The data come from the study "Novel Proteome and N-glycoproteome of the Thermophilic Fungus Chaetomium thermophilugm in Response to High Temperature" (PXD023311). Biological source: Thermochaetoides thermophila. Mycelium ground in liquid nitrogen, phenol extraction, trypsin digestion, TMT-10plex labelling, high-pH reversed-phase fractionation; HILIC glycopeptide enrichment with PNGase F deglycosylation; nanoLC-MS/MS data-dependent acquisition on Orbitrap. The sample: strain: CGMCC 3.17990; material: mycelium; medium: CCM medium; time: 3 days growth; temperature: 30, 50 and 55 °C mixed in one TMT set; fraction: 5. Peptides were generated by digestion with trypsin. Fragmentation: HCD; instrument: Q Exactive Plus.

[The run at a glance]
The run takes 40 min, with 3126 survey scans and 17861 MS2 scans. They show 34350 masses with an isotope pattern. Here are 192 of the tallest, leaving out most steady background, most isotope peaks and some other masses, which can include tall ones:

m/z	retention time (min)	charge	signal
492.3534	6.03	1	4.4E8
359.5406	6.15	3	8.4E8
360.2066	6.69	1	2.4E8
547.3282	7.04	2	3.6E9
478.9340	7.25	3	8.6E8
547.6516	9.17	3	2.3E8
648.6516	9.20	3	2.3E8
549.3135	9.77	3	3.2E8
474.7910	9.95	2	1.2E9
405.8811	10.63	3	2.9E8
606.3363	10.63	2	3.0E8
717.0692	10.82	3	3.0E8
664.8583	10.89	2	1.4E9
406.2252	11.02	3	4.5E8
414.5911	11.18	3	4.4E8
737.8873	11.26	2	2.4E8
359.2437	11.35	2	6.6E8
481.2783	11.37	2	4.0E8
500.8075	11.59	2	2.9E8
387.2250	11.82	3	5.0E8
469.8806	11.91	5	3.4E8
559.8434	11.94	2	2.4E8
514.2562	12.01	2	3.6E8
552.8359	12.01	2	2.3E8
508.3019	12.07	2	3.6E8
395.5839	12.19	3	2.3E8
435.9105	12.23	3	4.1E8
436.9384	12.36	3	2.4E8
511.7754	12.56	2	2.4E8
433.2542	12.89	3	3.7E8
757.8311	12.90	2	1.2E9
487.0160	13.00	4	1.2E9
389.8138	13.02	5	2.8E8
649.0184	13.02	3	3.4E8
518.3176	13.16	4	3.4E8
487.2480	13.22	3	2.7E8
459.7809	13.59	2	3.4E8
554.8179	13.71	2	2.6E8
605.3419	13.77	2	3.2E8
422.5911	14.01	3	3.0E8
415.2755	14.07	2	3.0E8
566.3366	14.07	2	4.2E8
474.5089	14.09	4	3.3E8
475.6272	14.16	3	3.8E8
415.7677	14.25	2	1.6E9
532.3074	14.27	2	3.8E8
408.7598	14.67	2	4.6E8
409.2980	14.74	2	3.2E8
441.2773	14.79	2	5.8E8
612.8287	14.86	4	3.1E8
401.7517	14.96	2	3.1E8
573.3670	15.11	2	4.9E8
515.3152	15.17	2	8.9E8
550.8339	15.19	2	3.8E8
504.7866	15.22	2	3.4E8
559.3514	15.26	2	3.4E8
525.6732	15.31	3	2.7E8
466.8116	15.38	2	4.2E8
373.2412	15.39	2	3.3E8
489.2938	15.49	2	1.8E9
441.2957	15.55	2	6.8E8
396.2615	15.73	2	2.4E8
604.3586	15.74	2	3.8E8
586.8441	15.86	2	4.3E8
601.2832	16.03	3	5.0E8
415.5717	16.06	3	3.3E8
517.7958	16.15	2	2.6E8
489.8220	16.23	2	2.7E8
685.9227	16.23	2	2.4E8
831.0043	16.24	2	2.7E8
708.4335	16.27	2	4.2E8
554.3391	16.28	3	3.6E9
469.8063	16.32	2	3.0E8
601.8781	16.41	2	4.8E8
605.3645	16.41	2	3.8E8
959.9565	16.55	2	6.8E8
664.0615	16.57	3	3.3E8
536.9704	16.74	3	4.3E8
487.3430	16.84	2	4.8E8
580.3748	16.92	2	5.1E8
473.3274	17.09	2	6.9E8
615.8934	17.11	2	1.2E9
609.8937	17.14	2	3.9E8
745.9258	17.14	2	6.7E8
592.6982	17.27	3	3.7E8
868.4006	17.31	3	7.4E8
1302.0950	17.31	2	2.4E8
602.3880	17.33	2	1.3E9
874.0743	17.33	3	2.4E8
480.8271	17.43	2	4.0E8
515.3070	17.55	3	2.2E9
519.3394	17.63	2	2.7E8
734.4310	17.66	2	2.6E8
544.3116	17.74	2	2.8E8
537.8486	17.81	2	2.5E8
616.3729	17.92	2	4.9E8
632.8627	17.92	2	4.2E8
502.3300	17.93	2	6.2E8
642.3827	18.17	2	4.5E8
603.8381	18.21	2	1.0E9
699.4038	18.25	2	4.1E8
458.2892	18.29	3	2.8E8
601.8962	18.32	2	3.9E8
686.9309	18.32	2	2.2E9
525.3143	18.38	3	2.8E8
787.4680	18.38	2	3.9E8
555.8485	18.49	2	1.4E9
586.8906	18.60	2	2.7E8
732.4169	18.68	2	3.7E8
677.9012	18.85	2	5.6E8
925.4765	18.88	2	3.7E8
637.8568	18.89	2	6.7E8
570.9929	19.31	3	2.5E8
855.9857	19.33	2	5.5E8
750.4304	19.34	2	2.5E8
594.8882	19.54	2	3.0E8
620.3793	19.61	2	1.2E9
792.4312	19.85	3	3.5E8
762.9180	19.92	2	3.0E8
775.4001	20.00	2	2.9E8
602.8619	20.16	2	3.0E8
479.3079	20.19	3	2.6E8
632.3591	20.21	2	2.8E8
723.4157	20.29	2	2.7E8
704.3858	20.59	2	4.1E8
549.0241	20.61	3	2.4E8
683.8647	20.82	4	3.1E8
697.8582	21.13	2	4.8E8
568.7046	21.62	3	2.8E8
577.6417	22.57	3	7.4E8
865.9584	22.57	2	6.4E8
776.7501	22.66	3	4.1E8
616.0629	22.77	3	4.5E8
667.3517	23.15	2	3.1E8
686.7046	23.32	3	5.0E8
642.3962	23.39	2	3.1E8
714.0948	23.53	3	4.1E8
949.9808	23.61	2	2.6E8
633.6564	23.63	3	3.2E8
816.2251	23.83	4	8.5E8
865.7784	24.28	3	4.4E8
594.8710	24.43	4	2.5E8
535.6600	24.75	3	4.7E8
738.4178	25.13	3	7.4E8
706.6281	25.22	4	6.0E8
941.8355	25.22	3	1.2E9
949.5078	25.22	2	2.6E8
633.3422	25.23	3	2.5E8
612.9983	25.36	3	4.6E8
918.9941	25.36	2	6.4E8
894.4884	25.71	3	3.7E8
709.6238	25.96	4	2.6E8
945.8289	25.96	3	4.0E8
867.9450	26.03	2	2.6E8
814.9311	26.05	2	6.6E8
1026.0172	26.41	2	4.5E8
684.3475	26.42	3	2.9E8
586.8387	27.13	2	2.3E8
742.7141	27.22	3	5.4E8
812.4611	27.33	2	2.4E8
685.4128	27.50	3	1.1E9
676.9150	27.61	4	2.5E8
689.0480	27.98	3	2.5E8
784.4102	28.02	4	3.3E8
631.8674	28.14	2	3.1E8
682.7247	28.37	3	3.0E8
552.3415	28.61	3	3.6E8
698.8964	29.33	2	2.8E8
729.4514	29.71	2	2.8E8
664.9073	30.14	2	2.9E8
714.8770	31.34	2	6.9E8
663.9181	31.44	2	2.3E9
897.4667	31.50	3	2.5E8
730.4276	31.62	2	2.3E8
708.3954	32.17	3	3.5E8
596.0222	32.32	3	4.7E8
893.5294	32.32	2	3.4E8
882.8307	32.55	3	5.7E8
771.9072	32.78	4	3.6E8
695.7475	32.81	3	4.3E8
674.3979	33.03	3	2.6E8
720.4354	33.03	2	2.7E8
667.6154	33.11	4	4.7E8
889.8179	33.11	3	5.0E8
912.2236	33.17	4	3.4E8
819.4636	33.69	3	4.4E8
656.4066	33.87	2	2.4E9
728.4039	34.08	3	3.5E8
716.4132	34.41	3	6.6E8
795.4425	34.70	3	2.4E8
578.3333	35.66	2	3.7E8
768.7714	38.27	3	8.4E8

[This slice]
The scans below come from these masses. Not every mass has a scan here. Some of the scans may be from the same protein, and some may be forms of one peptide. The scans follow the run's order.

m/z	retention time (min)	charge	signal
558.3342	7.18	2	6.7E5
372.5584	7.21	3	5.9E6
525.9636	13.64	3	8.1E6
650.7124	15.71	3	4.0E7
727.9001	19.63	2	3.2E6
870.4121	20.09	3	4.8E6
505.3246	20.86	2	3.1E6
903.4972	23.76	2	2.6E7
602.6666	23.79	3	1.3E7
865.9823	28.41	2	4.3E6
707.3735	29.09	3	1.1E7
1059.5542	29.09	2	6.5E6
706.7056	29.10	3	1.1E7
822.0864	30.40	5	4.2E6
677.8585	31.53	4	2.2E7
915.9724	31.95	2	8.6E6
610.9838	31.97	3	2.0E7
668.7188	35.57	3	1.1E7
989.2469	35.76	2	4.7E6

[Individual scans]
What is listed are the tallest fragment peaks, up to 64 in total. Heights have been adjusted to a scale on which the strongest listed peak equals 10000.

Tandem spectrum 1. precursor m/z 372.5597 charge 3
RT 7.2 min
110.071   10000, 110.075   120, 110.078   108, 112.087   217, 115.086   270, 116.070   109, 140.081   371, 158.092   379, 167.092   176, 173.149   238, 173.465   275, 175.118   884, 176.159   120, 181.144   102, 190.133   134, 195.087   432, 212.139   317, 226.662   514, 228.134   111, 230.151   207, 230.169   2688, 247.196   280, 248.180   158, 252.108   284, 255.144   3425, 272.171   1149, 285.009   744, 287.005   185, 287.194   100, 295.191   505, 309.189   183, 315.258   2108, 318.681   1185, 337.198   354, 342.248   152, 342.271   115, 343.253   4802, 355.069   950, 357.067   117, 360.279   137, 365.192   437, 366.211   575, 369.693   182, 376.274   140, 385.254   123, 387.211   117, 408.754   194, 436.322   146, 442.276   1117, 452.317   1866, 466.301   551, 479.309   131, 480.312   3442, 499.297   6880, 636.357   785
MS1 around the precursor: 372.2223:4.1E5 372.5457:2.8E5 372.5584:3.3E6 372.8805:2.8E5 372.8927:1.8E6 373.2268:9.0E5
Annotated peaks:
- y1, 175.118
- y2, 272.171
- y3, 385.254
- y4, 442.276
- y5, 499.297
- y6, 636.357
- y6(2+), 318.681
- y7(2+), 387.211
- b1, 343.253
- b2, 480.312
- b3(2+), 309.189
- b5(2+), 366.211
- y1-NH3, 158.092
- y2-NH3, 255.144
- a1, 315.258
- a2, 452.317
- internal HG-CO, 167.092
- internal HG, 195.087
- internal GGI, 228.134
- internal HGG, 252.108
- internal HGGI, 365.192
- imm H, 110.071
- imm R-NH3, 112.087
- whole tag, 230.169
Proposed sequence: (tmt)-LHHGGIPR (high, 99%)

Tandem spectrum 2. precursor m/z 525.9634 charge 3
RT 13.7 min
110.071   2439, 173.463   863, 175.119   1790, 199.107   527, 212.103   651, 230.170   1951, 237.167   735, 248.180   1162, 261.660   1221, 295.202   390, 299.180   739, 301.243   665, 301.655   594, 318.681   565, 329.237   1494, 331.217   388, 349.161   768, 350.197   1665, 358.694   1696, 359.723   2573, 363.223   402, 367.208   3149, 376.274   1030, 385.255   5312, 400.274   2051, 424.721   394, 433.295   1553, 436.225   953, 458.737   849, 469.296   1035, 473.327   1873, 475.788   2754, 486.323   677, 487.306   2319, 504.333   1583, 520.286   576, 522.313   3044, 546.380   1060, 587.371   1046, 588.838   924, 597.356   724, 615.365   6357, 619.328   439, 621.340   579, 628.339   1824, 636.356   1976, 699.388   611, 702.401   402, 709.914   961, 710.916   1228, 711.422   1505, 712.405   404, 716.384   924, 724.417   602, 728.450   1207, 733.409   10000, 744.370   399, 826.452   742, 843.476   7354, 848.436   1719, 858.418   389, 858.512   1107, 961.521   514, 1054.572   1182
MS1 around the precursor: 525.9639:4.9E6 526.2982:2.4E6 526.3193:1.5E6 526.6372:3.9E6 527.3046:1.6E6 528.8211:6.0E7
Annotated peaks:
- y1, 175.119
- y3, 385.255
- y4, 522.313
- y4(2+), 261.660
- y5, 636.356
- y5(2+), 318.681
- y6, 733.409
- y6(2+), 367.208
- y7, 848.436
- y7(2+), 424.721
- y8, 961.521
- b1, 329.237
- b2, 400.274
- b3, 487.306
- b4, 615.365
- b5, 728.450
- b6, 843.476
- b8, 1054.572
- y5-NH3, 619.328
- y6-NH3, 716.384
- y6-NH3(2+), 358.694
- b3-H2O, 469.296
- b4-H2O, 597.356
- b5-NH3, 711.422
- b6-NH3, 826.452
- a1, 301.243
- a4, 587.371
- parent-NH3(3+), 520.286
- internal PN, 212.103
- internal PNH, 349.161
- imm H, 110.071
- whole tag, 230.170
Proposed sequence: (tmt)-VASQLDPNHPIR (high, 99%)

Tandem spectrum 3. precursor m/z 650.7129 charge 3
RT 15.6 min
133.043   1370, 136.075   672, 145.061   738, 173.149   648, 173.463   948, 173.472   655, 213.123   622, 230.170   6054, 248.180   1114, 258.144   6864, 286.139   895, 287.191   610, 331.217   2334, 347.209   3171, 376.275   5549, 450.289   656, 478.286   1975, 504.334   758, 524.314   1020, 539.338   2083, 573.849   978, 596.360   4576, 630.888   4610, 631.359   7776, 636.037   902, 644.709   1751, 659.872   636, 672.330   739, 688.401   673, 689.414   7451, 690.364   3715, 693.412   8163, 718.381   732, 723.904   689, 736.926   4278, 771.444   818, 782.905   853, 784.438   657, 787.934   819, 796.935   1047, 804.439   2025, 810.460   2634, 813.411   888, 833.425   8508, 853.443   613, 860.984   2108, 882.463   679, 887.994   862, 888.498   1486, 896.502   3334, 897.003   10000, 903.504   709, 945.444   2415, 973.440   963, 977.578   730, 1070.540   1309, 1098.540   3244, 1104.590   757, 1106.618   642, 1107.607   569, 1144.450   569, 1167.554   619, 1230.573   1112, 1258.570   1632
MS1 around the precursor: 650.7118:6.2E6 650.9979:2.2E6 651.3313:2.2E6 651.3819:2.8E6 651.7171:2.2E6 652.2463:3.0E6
Annotated peaks:
- y1, 376.275
- y2, 504.334
- y4, 689.414
- y5, 804.439
- y6, 903.504
- y7(2+), 630.888
- y8(2+), 688.401
- y9(2+), 736.926
- y10(2+), 810.460
- b1, 331.217
- b2, 478.286
- b4, 690.364
- b5(2+), 524.314
- b6(2+), 573.849
- b7(2+), 631.359
- b8(2+), 659.872
- b9(2+), 723.904
- b10(2+), 787.934
- a2, 450.289
- parent-H2O(3+), 644.709
- internal PDK(tmt)VD, 784.438
- whole tag, 230.170
Proposed sequence: (tmt)-TFPDK(tmt)VDGQQK(tmt) (high, 99%)

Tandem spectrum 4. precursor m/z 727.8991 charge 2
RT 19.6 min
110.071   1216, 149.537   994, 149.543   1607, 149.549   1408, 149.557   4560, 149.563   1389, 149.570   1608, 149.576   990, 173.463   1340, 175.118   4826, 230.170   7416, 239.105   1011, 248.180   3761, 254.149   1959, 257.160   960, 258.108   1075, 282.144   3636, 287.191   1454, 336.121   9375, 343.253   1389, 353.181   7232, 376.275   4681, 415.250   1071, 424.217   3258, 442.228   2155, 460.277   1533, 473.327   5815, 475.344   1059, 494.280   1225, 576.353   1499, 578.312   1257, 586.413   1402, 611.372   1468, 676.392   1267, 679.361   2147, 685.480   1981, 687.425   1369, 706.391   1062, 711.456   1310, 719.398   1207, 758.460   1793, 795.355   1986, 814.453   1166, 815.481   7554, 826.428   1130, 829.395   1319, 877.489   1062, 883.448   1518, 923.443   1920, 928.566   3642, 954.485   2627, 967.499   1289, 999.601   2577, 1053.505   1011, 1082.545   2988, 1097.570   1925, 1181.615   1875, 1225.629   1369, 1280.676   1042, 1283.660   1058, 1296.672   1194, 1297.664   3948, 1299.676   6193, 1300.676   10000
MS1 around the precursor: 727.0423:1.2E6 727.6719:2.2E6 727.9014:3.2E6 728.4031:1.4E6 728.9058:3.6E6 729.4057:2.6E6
Annotated peaks:
- y1, 175.118
- y8, 877.489
- y10, 1097.570
- b1, 287.191
- b3, 415.250
- b4, 578.312
- b5, 679.361
- b6, 826.428
- b7, 883.448
- b8, 954.485
- b9, 1082.545
- b10, 1181.615
- b11, 1280.676
- y2-NH3, 257.160
- whole tag, 230.170
Proposed sequence: (tmt)-GAGYTFGAQVVR (high, 99%)

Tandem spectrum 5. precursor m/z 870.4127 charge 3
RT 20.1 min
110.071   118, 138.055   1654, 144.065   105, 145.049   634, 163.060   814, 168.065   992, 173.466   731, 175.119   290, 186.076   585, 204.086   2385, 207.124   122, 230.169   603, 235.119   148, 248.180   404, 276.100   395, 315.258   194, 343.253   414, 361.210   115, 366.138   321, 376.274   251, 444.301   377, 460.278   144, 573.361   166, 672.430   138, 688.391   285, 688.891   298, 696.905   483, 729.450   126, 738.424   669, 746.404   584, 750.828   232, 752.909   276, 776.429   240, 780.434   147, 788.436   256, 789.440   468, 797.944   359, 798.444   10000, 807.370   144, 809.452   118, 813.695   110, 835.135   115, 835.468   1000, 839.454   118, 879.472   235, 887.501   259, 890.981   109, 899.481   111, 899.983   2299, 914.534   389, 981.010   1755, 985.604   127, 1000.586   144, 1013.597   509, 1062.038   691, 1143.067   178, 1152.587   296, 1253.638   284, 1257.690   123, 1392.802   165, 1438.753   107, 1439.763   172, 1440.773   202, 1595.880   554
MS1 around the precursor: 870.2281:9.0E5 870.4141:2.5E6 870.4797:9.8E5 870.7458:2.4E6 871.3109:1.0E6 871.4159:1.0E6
Annotated peaks: -
Proposed sequence: unidentified

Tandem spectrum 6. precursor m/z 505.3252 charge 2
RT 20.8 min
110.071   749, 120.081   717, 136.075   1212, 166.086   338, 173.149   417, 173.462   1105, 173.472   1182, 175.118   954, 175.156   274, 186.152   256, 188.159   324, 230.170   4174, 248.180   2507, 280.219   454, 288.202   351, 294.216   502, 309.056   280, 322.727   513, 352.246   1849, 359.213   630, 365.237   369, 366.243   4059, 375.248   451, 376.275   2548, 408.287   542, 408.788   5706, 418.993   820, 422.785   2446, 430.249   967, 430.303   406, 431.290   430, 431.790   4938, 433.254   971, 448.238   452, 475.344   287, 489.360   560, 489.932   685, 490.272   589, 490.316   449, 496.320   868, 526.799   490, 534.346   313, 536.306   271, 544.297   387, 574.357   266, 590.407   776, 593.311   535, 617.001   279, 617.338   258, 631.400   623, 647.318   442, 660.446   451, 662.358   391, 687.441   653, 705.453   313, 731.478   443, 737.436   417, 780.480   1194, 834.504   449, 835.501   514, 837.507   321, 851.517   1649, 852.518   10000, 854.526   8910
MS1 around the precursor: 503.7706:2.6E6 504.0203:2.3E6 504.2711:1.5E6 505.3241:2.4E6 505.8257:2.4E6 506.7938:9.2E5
Annotated peaks: -
Proposed sequence: unassigned

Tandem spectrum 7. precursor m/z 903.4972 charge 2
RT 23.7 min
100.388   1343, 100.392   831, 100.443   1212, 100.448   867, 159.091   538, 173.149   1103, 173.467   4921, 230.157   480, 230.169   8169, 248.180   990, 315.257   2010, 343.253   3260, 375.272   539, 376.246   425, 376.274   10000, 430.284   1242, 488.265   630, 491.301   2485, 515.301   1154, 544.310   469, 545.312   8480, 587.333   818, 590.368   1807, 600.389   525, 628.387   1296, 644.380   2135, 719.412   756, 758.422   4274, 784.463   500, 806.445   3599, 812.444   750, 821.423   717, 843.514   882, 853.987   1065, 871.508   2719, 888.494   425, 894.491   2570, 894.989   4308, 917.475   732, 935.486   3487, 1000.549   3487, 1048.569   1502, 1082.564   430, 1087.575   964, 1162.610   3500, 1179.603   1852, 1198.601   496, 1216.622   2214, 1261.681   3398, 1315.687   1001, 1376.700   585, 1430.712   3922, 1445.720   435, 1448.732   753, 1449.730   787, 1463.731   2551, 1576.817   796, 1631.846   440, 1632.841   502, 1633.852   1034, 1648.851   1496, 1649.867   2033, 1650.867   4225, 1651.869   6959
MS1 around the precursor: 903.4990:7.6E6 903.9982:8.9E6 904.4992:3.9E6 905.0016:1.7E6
Annotated peaks:
- y1, 376.274
- y2, 491.301
- y3, 590.368
- y4, 719.412
- y5, 806.445
- y6, 935.486
- y7, 1048.569
- y8, 1162.610
- y9, 1261.681
- y10, 1376.700
- y11, 1463.731
- b1, 343.253
- b2, 430.284
- b3, 545.312
- b4, 644.380
- b5, 758.422
- b6, 871.508
- b7, 1000.549
- b8, 1087.575
- b9, 1216.622
- b10, 1315.687
- b11, 1430.712
- y6-H2O, 917.475
- y11-H2O, 1445.720
- b9-H2O, 1198.601
- a1, 315.257
- a6, 843.514
- parent-H2O(2+), 894.491
- parent-NH3(2+), 894.989
- whole tag, 230.169
Proposed sequence: (tmt)-LSDVNIESEVDK(tmt) (high, 99%)

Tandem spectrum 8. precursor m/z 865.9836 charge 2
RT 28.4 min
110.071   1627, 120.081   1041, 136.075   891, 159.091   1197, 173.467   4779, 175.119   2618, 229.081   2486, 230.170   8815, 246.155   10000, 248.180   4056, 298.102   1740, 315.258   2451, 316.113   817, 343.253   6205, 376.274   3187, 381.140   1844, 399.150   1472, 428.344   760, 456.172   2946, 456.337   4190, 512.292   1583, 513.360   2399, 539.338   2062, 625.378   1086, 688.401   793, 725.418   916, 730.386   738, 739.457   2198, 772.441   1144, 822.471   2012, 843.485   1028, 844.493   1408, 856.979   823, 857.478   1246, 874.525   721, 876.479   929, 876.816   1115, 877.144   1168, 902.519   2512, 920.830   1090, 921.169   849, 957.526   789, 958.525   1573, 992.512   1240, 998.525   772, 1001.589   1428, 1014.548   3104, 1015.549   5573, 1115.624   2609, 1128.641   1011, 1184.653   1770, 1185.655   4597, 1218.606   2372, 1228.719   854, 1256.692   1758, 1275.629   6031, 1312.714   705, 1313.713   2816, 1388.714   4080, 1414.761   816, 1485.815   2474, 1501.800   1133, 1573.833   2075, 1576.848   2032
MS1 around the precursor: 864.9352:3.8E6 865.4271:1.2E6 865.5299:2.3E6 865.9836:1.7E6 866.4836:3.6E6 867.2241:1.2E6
Annotated peaks:
- y1, 175.119
- y2, 246.155
- y7, 730.386
- y9, 992.512
- y11, 1218.606
- y12, 1275.629
- y13, 1388.714
- b1, 343.253
- b2, 456.337
- b3, 513.360
- b5, 739.457
- b6, 902.519
- b7, 1001.589
- b8, 1115.624
- b9, 1228.719
- b12, 1485.815
- a1, 315.258
- a2, 428.344
- a6, 874.525
- parent-H2O(2+), 856.979
- parent-NH3(2+), 857.478
- imm Y, 136.075
- whole tag, 230.170
Proposed sequence: (tmt)-LLGPEYVNLAADAR (high, 99%)

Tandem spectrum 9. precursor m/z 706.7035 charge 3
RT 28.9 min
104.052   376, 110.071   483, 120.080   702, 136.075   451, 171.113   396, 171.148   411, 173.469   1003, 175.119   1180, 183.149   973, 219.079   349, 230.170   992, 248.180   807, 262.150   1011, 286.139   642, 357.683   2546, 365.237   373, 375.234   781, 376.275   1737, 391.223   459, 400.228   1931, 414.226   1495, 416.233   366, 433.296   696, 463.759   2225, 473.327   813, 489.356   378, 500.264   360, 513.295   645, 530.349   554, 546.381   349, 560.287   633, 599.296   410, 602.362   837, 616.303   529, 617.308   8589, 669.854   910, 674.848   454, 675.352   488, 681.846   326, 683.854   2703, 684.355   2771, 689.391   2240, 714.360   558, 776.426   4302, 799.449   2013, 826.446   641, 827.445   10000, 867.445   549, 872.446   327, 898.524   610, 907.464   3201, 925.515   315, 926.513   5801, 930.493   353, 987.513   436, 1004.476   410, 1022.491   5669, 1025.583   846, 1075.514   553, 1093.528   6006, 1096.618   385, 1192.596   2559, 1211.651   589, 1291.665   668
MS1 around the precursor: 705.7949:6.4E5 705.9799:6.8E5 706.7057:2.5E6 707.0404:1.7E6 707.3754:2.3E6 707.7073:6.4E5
Annotated peaks:
- y1, 175.119
- y2, 262.150
- y3, 375.234
- y5, 602.362
- y6, 689.391
- y7, 776.426
- y8, 907.464
- y9, 1022.491
- y10, 1093.528
- y11, 1192.596
- y12, 1291.665
- b2, 416.233
- b4, 560.287
- b5, 617.308
- b6, 714.360
- b7, 827.445
- b8, 926.513
- b9, 1025.583
- b10, 1096.618
- b11, 1211.651
- y9-H2O, 1004.476
- y10-H2O, 1075.514
- b5-H2O, 599.296
- a7, 799.449
- a8, 898.524
- internal VA, 171.113
- internal MS, 219.079
- internal VAD, 286.139
- imm M, 104.052
- whole tag, 230.170
Proposed sequence: (tmt)-ADGSGPIVVADMSSNILSR (high, 99%)

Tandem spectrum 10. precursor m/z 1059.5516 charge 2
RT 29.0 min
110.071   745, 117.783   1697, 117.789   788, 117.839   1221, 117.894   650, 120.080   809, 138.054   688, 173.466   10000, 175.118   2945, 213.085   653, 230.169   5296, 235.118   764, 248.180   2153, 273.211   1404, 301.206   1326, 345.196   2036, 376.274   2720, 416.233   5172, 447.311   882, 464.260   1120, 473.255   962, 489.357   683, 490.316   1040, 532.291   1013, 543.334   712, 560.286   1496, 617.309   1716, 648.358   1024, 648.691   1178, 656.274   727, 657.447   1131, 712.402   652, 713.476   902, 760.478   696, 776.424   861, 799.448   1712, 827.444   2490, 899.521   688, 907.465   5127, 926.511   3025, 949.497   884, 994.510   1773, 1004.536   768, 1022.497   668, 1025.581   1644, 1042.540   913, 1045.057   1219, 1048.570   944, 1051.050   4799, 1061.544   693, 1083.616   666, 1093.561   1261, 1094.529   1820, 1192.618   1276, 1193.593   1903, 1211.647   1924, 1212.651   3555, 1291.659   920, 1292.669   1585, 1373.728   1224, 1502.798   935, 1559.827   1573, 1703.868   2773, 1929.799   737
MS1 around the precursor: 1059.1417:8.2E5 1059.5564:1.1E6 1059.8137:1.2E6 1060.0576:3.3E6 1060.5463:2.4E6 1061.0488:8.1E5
The same neutral mass as scan 9, at another charge and at about the same time. Shared peaks include that scan's b8, b9, b11, y1, y7, y8, y9 and y12.
Annotated peaks:
- y1, 175.118
- y7, 776.424
- y8, 907.465
- y9, 1022.497
- y12, 1291.659
- b1, 301.206
- b2, 416.233
- b3, 473.255
- b4, 560.286
- b5, 617.309
- b7, 827.444
- b8, 926.511
- b9, 1025.581
- b11, 1211.647
- a1, 273.211
- a4, 532.291
- a7, 799.448
- parent-NH3(2+), 1051.050
- whole tag, 230.169
Proposed sequence: (tmt)-ADGSGPIVVADMSSNILSR (high, 99%)

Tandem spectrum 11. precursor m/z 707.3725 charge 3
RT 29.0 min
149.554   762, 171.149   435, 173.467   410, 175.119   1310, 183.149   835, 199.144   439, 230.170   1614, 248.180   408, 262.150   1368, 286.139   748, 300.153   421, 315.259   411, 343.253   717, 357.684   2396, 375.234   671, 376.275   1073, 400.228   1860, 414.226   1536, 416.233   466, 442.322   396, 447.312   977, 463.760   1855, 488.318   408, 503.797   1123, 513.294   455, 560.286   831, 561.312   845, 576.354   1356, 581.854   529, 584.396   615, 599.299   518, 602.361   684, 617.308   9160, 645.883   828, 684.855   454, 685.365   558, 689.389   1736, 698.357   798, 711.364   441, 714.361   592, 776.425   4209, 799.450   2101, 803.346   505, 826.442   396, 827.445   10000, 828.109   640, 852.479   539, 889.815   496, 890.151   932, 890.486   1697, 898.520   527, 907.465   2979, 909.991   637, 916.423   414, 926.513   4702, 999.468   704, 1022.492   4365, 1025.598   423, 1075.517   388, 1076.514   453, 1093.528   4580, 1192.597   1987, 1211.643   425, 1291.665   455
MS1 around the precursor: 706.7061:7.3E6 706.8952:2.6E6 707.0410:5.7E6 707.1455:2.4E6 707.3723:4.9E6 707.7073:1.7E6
Annotated peaks:
- y1, 175.119
- y2, 262.150
- y3, 375.234
- y4, 488.318
- y5, 602.361
- y6, 689.389
- y7, 776.425
- y8, 907.465
- y9, 1022.492
- y10, 1093.528
- y11, 1192.597
- y12, 1291.665
- b2, 416.233
- b4, 560.286
- b5, 617.308
- b6, 714.361
- b7, 827.445
- b8, 926.513
- b11, 1211.643
- y10-H2O, 1075.517
- b5-H2O, 599.299
- a7, 799.450
- a8, 898.520
- internal VV-CO, 171.149
- internal VV, 199.144
- internal VAD, 286.139
- whole tag, 230.170
- y10-H2O+i, 1076.514
Proposed sequence: (tmt)-ADGSGPIVVADMSSNILSR via the M+2 peak (high, 99%)

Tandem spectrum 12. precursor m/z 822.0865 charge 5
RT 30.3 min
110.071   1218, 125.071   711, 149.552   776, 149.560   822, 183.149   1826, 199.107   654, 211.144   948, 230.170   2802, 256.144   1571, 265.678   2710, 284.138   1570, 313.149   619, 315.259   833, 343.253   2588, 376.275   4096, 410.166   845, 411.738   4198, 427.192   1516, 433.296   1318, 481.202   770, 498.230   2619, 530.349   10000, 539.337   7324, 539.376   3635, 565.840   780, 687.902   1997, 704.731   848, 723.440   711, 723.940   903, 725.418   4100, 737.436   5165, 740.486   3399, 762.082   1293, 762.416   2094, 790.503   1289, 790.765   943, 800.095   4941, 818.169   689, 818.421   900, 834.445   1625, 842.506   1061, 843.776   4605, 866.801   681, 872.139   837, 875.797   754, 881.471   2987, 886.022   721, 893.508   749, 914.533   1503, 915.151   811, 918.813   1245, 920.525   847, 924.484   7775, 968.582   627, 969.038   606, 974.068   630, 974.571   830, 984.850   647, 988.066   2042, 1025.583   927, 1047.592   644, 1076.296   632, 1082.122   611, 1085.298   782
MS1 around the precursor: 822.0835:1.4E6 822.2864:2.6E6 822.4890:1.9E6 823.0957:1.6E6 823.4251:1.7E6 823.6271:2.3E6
Annotated peaks:
- y1, 376.275
- y2, 433.296
- y3, 530.349
- y3(2+), 265.678
- y5, 740.486
- b1, 343.253
- b3, 539.376
- b6, 790.503
- b20(3+), 920.525
- b25(3+), 1047.592
- a1, 315.259
- whole tag, 230.170
Proposed sequence: (tmt)-IPVPPGPMSVPK(tmt)PDESESVK(tmt)PGLGGIIPIPGK(tmt) (fairly high, 90%)

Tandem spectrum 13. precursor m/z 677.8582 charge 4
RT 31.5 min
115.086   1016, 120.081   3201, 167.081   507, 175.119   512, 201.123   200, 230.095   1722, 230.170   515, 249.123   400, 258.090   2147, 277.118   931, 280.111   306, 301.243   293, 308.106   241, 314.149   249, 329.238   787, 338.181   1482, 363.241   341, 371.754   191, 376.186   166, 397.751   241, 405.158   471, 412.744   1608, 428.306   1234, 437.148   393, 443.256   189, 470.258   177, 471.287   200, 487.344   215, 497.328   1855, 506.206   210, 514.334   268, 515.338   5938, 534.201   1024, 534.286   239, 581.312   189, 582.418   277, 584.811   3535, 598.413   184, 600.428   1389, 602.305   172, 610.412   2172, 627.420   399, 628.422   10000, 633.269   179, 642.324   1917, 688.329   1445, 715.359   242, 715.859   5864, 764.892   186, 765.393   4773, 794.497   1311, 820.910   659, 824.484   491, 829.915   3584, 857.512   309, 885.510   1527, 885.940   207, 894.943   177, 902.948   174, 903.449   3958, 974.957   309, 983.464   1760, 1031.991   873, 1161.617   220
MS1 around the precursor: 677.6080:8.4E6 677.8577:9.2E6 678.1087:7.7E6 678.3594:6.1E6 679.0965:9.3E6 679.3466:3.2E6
Annotated peaks: -
Proposed sequence: unassigned

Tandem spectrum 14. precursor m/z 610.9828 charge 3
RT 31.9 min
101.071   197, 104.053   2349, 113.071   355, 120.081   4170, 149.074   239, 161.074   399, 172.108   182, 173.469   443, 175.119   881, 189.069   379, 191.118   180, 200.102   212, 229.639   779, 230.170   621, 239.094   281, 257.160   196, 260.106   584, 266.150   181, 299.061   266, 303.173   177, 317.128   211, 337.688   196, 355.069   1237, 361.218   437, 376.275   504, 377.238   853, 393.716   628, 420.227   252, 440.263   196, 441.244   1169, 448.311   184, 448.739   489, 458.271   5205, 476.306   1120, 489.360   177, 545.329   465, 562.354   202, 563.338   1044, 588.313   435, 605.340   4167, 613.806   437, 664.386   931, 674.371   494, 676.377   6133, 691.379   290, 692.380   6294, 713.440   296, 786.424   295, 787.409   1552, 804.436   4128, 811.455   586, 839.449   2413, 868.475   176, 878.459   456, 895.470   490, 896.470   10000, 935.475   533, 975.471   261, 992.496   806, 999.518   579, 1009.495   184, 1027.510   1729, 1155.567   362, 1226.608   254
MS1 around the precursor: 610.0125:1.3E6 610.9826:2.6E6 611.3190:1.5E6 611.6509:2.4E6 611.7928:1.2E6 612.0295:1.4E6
Annotated peaks:
- y1, 175.119
- y3, 361.218
- y4, 458.271
- y4(2+), 229.639
- y5, 605.340
- y5(2+), 303.173
- y6, 676.377
- y7, 804.436
- y8, 935.475
- y9, 992.496
- b1, 377.238
- b2, 476.306
- b3, 563.338
- b4, 692.380
- b5, 839.449
- b6, 896.470
- b7, 1027.510
- b8, 1155.567
- b9, 1226.608
- y2-NH3, 257.160
- y3-H2O(2+), 172.108
- y4-H2O, 440.263
- y4-NH3, 441.244
- y5-NH3, 588.313
- y7-H2O, 786.424
- y7-NH3, 787.409
- y7-H2O(2+), 393.716
- y9-NH3, 975.471
- b3-H2O, 545.329
- b4-H2O, 674.371
- b6-H2O, 878.459
- b7-H2O, 1009.495
- a2, 448.311
- a4, 664.386
- a5, 811.455
- a6, 868.475
- a7, 999.518
- internal GM-CO, 161.074
- internal GM, 189.069
- internal QA, 200.102
- internal MQ, 260.106
- internal GMQ, 317.128
- imm Q, 101.071
- imm M, 104.053
- imm F, 120.081
- whole tag, 230.170
Proposed sequence: (tmt)-FVSEFGMQAFPSVR (high, 99%)

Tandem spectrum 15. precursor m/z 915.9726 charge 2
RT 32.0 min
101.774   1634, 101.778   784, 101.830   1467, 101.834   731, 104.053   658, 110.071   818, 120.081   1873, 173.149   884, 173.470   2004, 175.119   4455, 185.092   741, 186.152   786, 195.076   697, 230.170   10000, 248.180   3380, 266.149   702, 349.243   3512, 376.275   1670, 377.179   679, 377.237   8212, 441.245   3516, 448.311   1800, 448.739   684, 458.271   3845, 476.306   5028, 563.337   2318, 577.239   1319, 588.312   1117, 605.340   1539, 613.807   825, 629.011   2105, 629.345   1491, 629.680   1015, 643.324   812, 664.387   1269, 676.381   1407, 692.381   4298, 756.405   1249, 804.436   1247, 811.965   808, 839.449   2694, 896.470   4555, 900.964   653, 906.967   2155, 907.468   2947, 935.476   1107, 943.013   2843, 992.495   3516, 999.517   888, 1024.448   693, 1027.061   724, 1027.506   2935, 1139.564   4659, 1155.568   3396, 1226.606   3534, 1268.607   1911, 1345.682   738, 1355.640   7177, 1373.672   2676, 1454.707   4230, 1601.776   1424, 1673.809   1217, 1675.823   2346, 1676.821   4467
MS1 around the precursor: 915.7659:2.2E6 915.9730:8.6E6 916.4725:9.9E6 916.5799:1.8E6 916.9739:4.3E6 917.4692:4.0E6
Same neutral mass as scan 14, at another charge and at about the same time. Recurring here: scan 14's b9, y1, y4, y5, y6, y7, y8 and y9.
Annotated peaks:
- y1, 175.119
- y4, 458.271
- y5, 605.340
- y6, 676.381
- y7, 804.436
- y8, 935.476
- y9, 992.495
- y10, 1139.564
- y11, 1268.607
- y12, 1355.640
- y13, 1454.707
- b1, 377.237
- b2, 476.306
- b3, 563.337
- b4, 692.381
- b5, 839.449
- b6, 896.470
- b7, 1027.506
- b8, 1155.568
- b9, 1226.606
- b10, 1373.672
- y4-NH3, 441.245
- y5-NH3, 588.312
- a1, 349.243
- a2, 448.311
- a4, 664.387
- a7, 999.517
- a10, 1345.682
- parent-H2O(2+), 906.967
- internal PS, 185.092
- imm M, 104.053
- imm F, 120.081
- whole tag, 230.170
- parent-H2O(2+)+i, 907.468
Proposed sequence: (tmt)-FVSEFGMQAFPSVR (high, 99%)

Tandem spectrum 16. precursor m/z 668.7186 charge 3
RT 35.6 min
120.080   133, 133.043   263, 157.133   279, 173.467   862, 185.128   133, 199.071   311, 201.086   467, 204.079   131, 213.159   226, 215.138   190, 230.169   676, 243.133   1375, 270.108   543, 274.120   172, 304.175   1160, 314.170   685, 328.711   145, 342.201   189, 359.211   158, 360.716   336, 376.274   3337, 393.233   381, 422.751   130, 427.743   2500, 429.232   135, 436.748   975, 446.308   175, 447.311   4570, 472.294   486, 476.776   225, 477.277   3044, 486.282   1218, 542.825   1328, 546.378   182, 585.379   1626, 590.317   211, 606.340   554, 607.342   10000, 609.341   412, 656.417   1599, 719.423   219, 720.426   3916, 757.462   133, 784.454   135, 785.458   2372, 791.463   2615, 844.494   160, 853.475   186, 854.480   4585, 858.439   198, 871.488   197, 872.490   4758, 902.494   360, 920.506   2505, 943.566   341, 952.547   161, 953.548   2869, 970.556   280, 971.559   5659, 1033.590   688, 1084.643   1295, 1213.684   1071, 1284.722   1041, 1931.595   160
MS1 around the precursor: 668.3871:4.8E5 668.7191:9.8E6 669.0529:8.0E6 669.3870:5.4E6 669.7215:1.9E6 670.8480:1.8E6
Annotated peaks:
- y1, 376.274
- y2, 447.311
- y3, 607.342
- y3(2+), 304.175
- y4, 720.426
- y4(2+), 360.716
- y5, 791.463
- y6, 920.506
- y7, 1033.590
- b1, 359.211
- b2, 472.294
- b3, 585.379
- b4, 656.417
- b5, 785.458
- b6, 872.490
- b7, 971.559
- b8, 1084.643
- b9, 1213.684
- b10, 1284.722
- y3-NH3, 590.317
- y6-H2O, 902.494
- b6-H2O, 854.480
- b7-H2O, 953.548
- a5, 757.462
- a6, 844.494
- a7, 943.566
- internal LA-CO, 157.133
- internal LA, 185.128
- internal AE, 201.086
- internal VI, 213.159
- internal IE-CO, 215.138
- internal IE, 243.133
- internal IC(cam), 274.120
- internal LAE, 314.170
- internal VIE, 342.201
- internal ESVI, 429.232
- imm C(cam), 133.043
- whole tag, 230.169
Proposed sequence: (tmt)-ELLAESVIEAIC(cam)AK(tmt) (high, 99%)

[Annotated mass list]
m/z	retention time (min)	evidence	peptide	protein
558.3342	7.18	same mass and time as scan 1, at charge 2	(tmt)-LHHGGIPR	AAA+ ATPase domain-containing protein (G0RZ38)
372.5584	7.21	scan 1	(tmt)-LHHGGIPR	AAA+ ATPase domain-containing protein (G0RZ38)
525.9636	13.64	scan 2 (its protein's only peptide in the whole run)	(tmt)-VASQLDPNHPIR	Serine-threonine protein kinase-like protein (G0SFP5) (rests on one peptide)
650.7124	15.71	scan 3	(tmt)-TFPDK(tmt)VDGQQK(tmt)	phosphoserine transaminase (G0S7H2)
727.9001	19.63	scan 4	(tmt)-GAGYTFGAQVVR	Serine/threonine-protein phosphatase (G0S7N1)
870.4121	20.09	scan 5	unknown	-
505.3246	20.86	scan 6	unknown	-
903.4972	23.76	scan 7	(tmt)-LSDVNIESEVDK(tmt)	Beta-mannosidase B (G0SHY9)
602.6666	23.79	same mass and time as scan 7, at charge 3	(tmt)-LSDVNIESEVDK(tmt)	Beta-mannosidase B (G0SHY9)
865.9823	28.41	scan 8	(tmt)-LLGPEYVNLAADAR	phosphoserine transaminase (G0S7H2)
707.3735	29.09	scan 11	(tmt)-ADGSGPIVVADMSSNILSR via the M+2 peak	phosphoserine transaminase (G0S7H2)
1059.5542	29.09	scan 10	(tmt)-ADGSGPIVVADMSSNILSR	phosphoserine transaminase (G0S7H2)
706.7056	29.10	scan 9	(tmt)-ADGSGPIVVADMSSNILSR	phosphoserine transaminase (G0S7H2)
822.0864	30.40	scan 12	(tmt)-IPVPPGPMSVPK(tmt)PDESESVK(tmt)PGLGGIIPIPGK(tmt)	AAA+ ATPase domain-containing protein (G0RZ38)
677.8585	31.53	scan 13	unknown	-
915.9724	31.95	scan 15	(tmt)-FVSEFGMQAFPSVR	Beta-mannosidase B (G0SHY9)
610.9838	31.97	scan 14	(tmt)-FVSEFGMQAFPSVR	Beta-mannosidase B (G0SHY9)
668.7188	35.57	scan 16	(tmt)-ELLAESVIEAIC(cam)AK(tmt)	Serine/threonine-protein phosphatase (G0S7N1)
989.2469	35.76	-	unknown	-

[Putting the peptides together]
- Scans 1 and 12: 2 peptides of AAA+ ATPase domain-containing protein (CTHT_0001590, G0RZ38, Chaetomium thermophilum). These scans cover residues 167-174 and 794-825 of its 865 residues.
- Scans 3, 8, 9, 10 and 11: 3 peptides of phosphoserine transaminase (CTHT_0028130, G0S7H2, Chaetomium thermophilum). These scans cover residues 149-162, 211-229 and 319-329 of its 427 residues.
- Scans 4 and 16: 2 peptides of Serine/threonine-protein phosphatase (CTHT_0036920, G0S7N1, Chaetomium thermophilum). These scans cover residues 21-34 and 216-227 of its 321 residues.
- Scans 7, 14 and 15: 2 peptides of Beta-mannosidase B (CTHT_0073870, G0SHY9, Chaetomium thermophilum). These scans cover residues 196-207 and 526-539 of its 858 residues.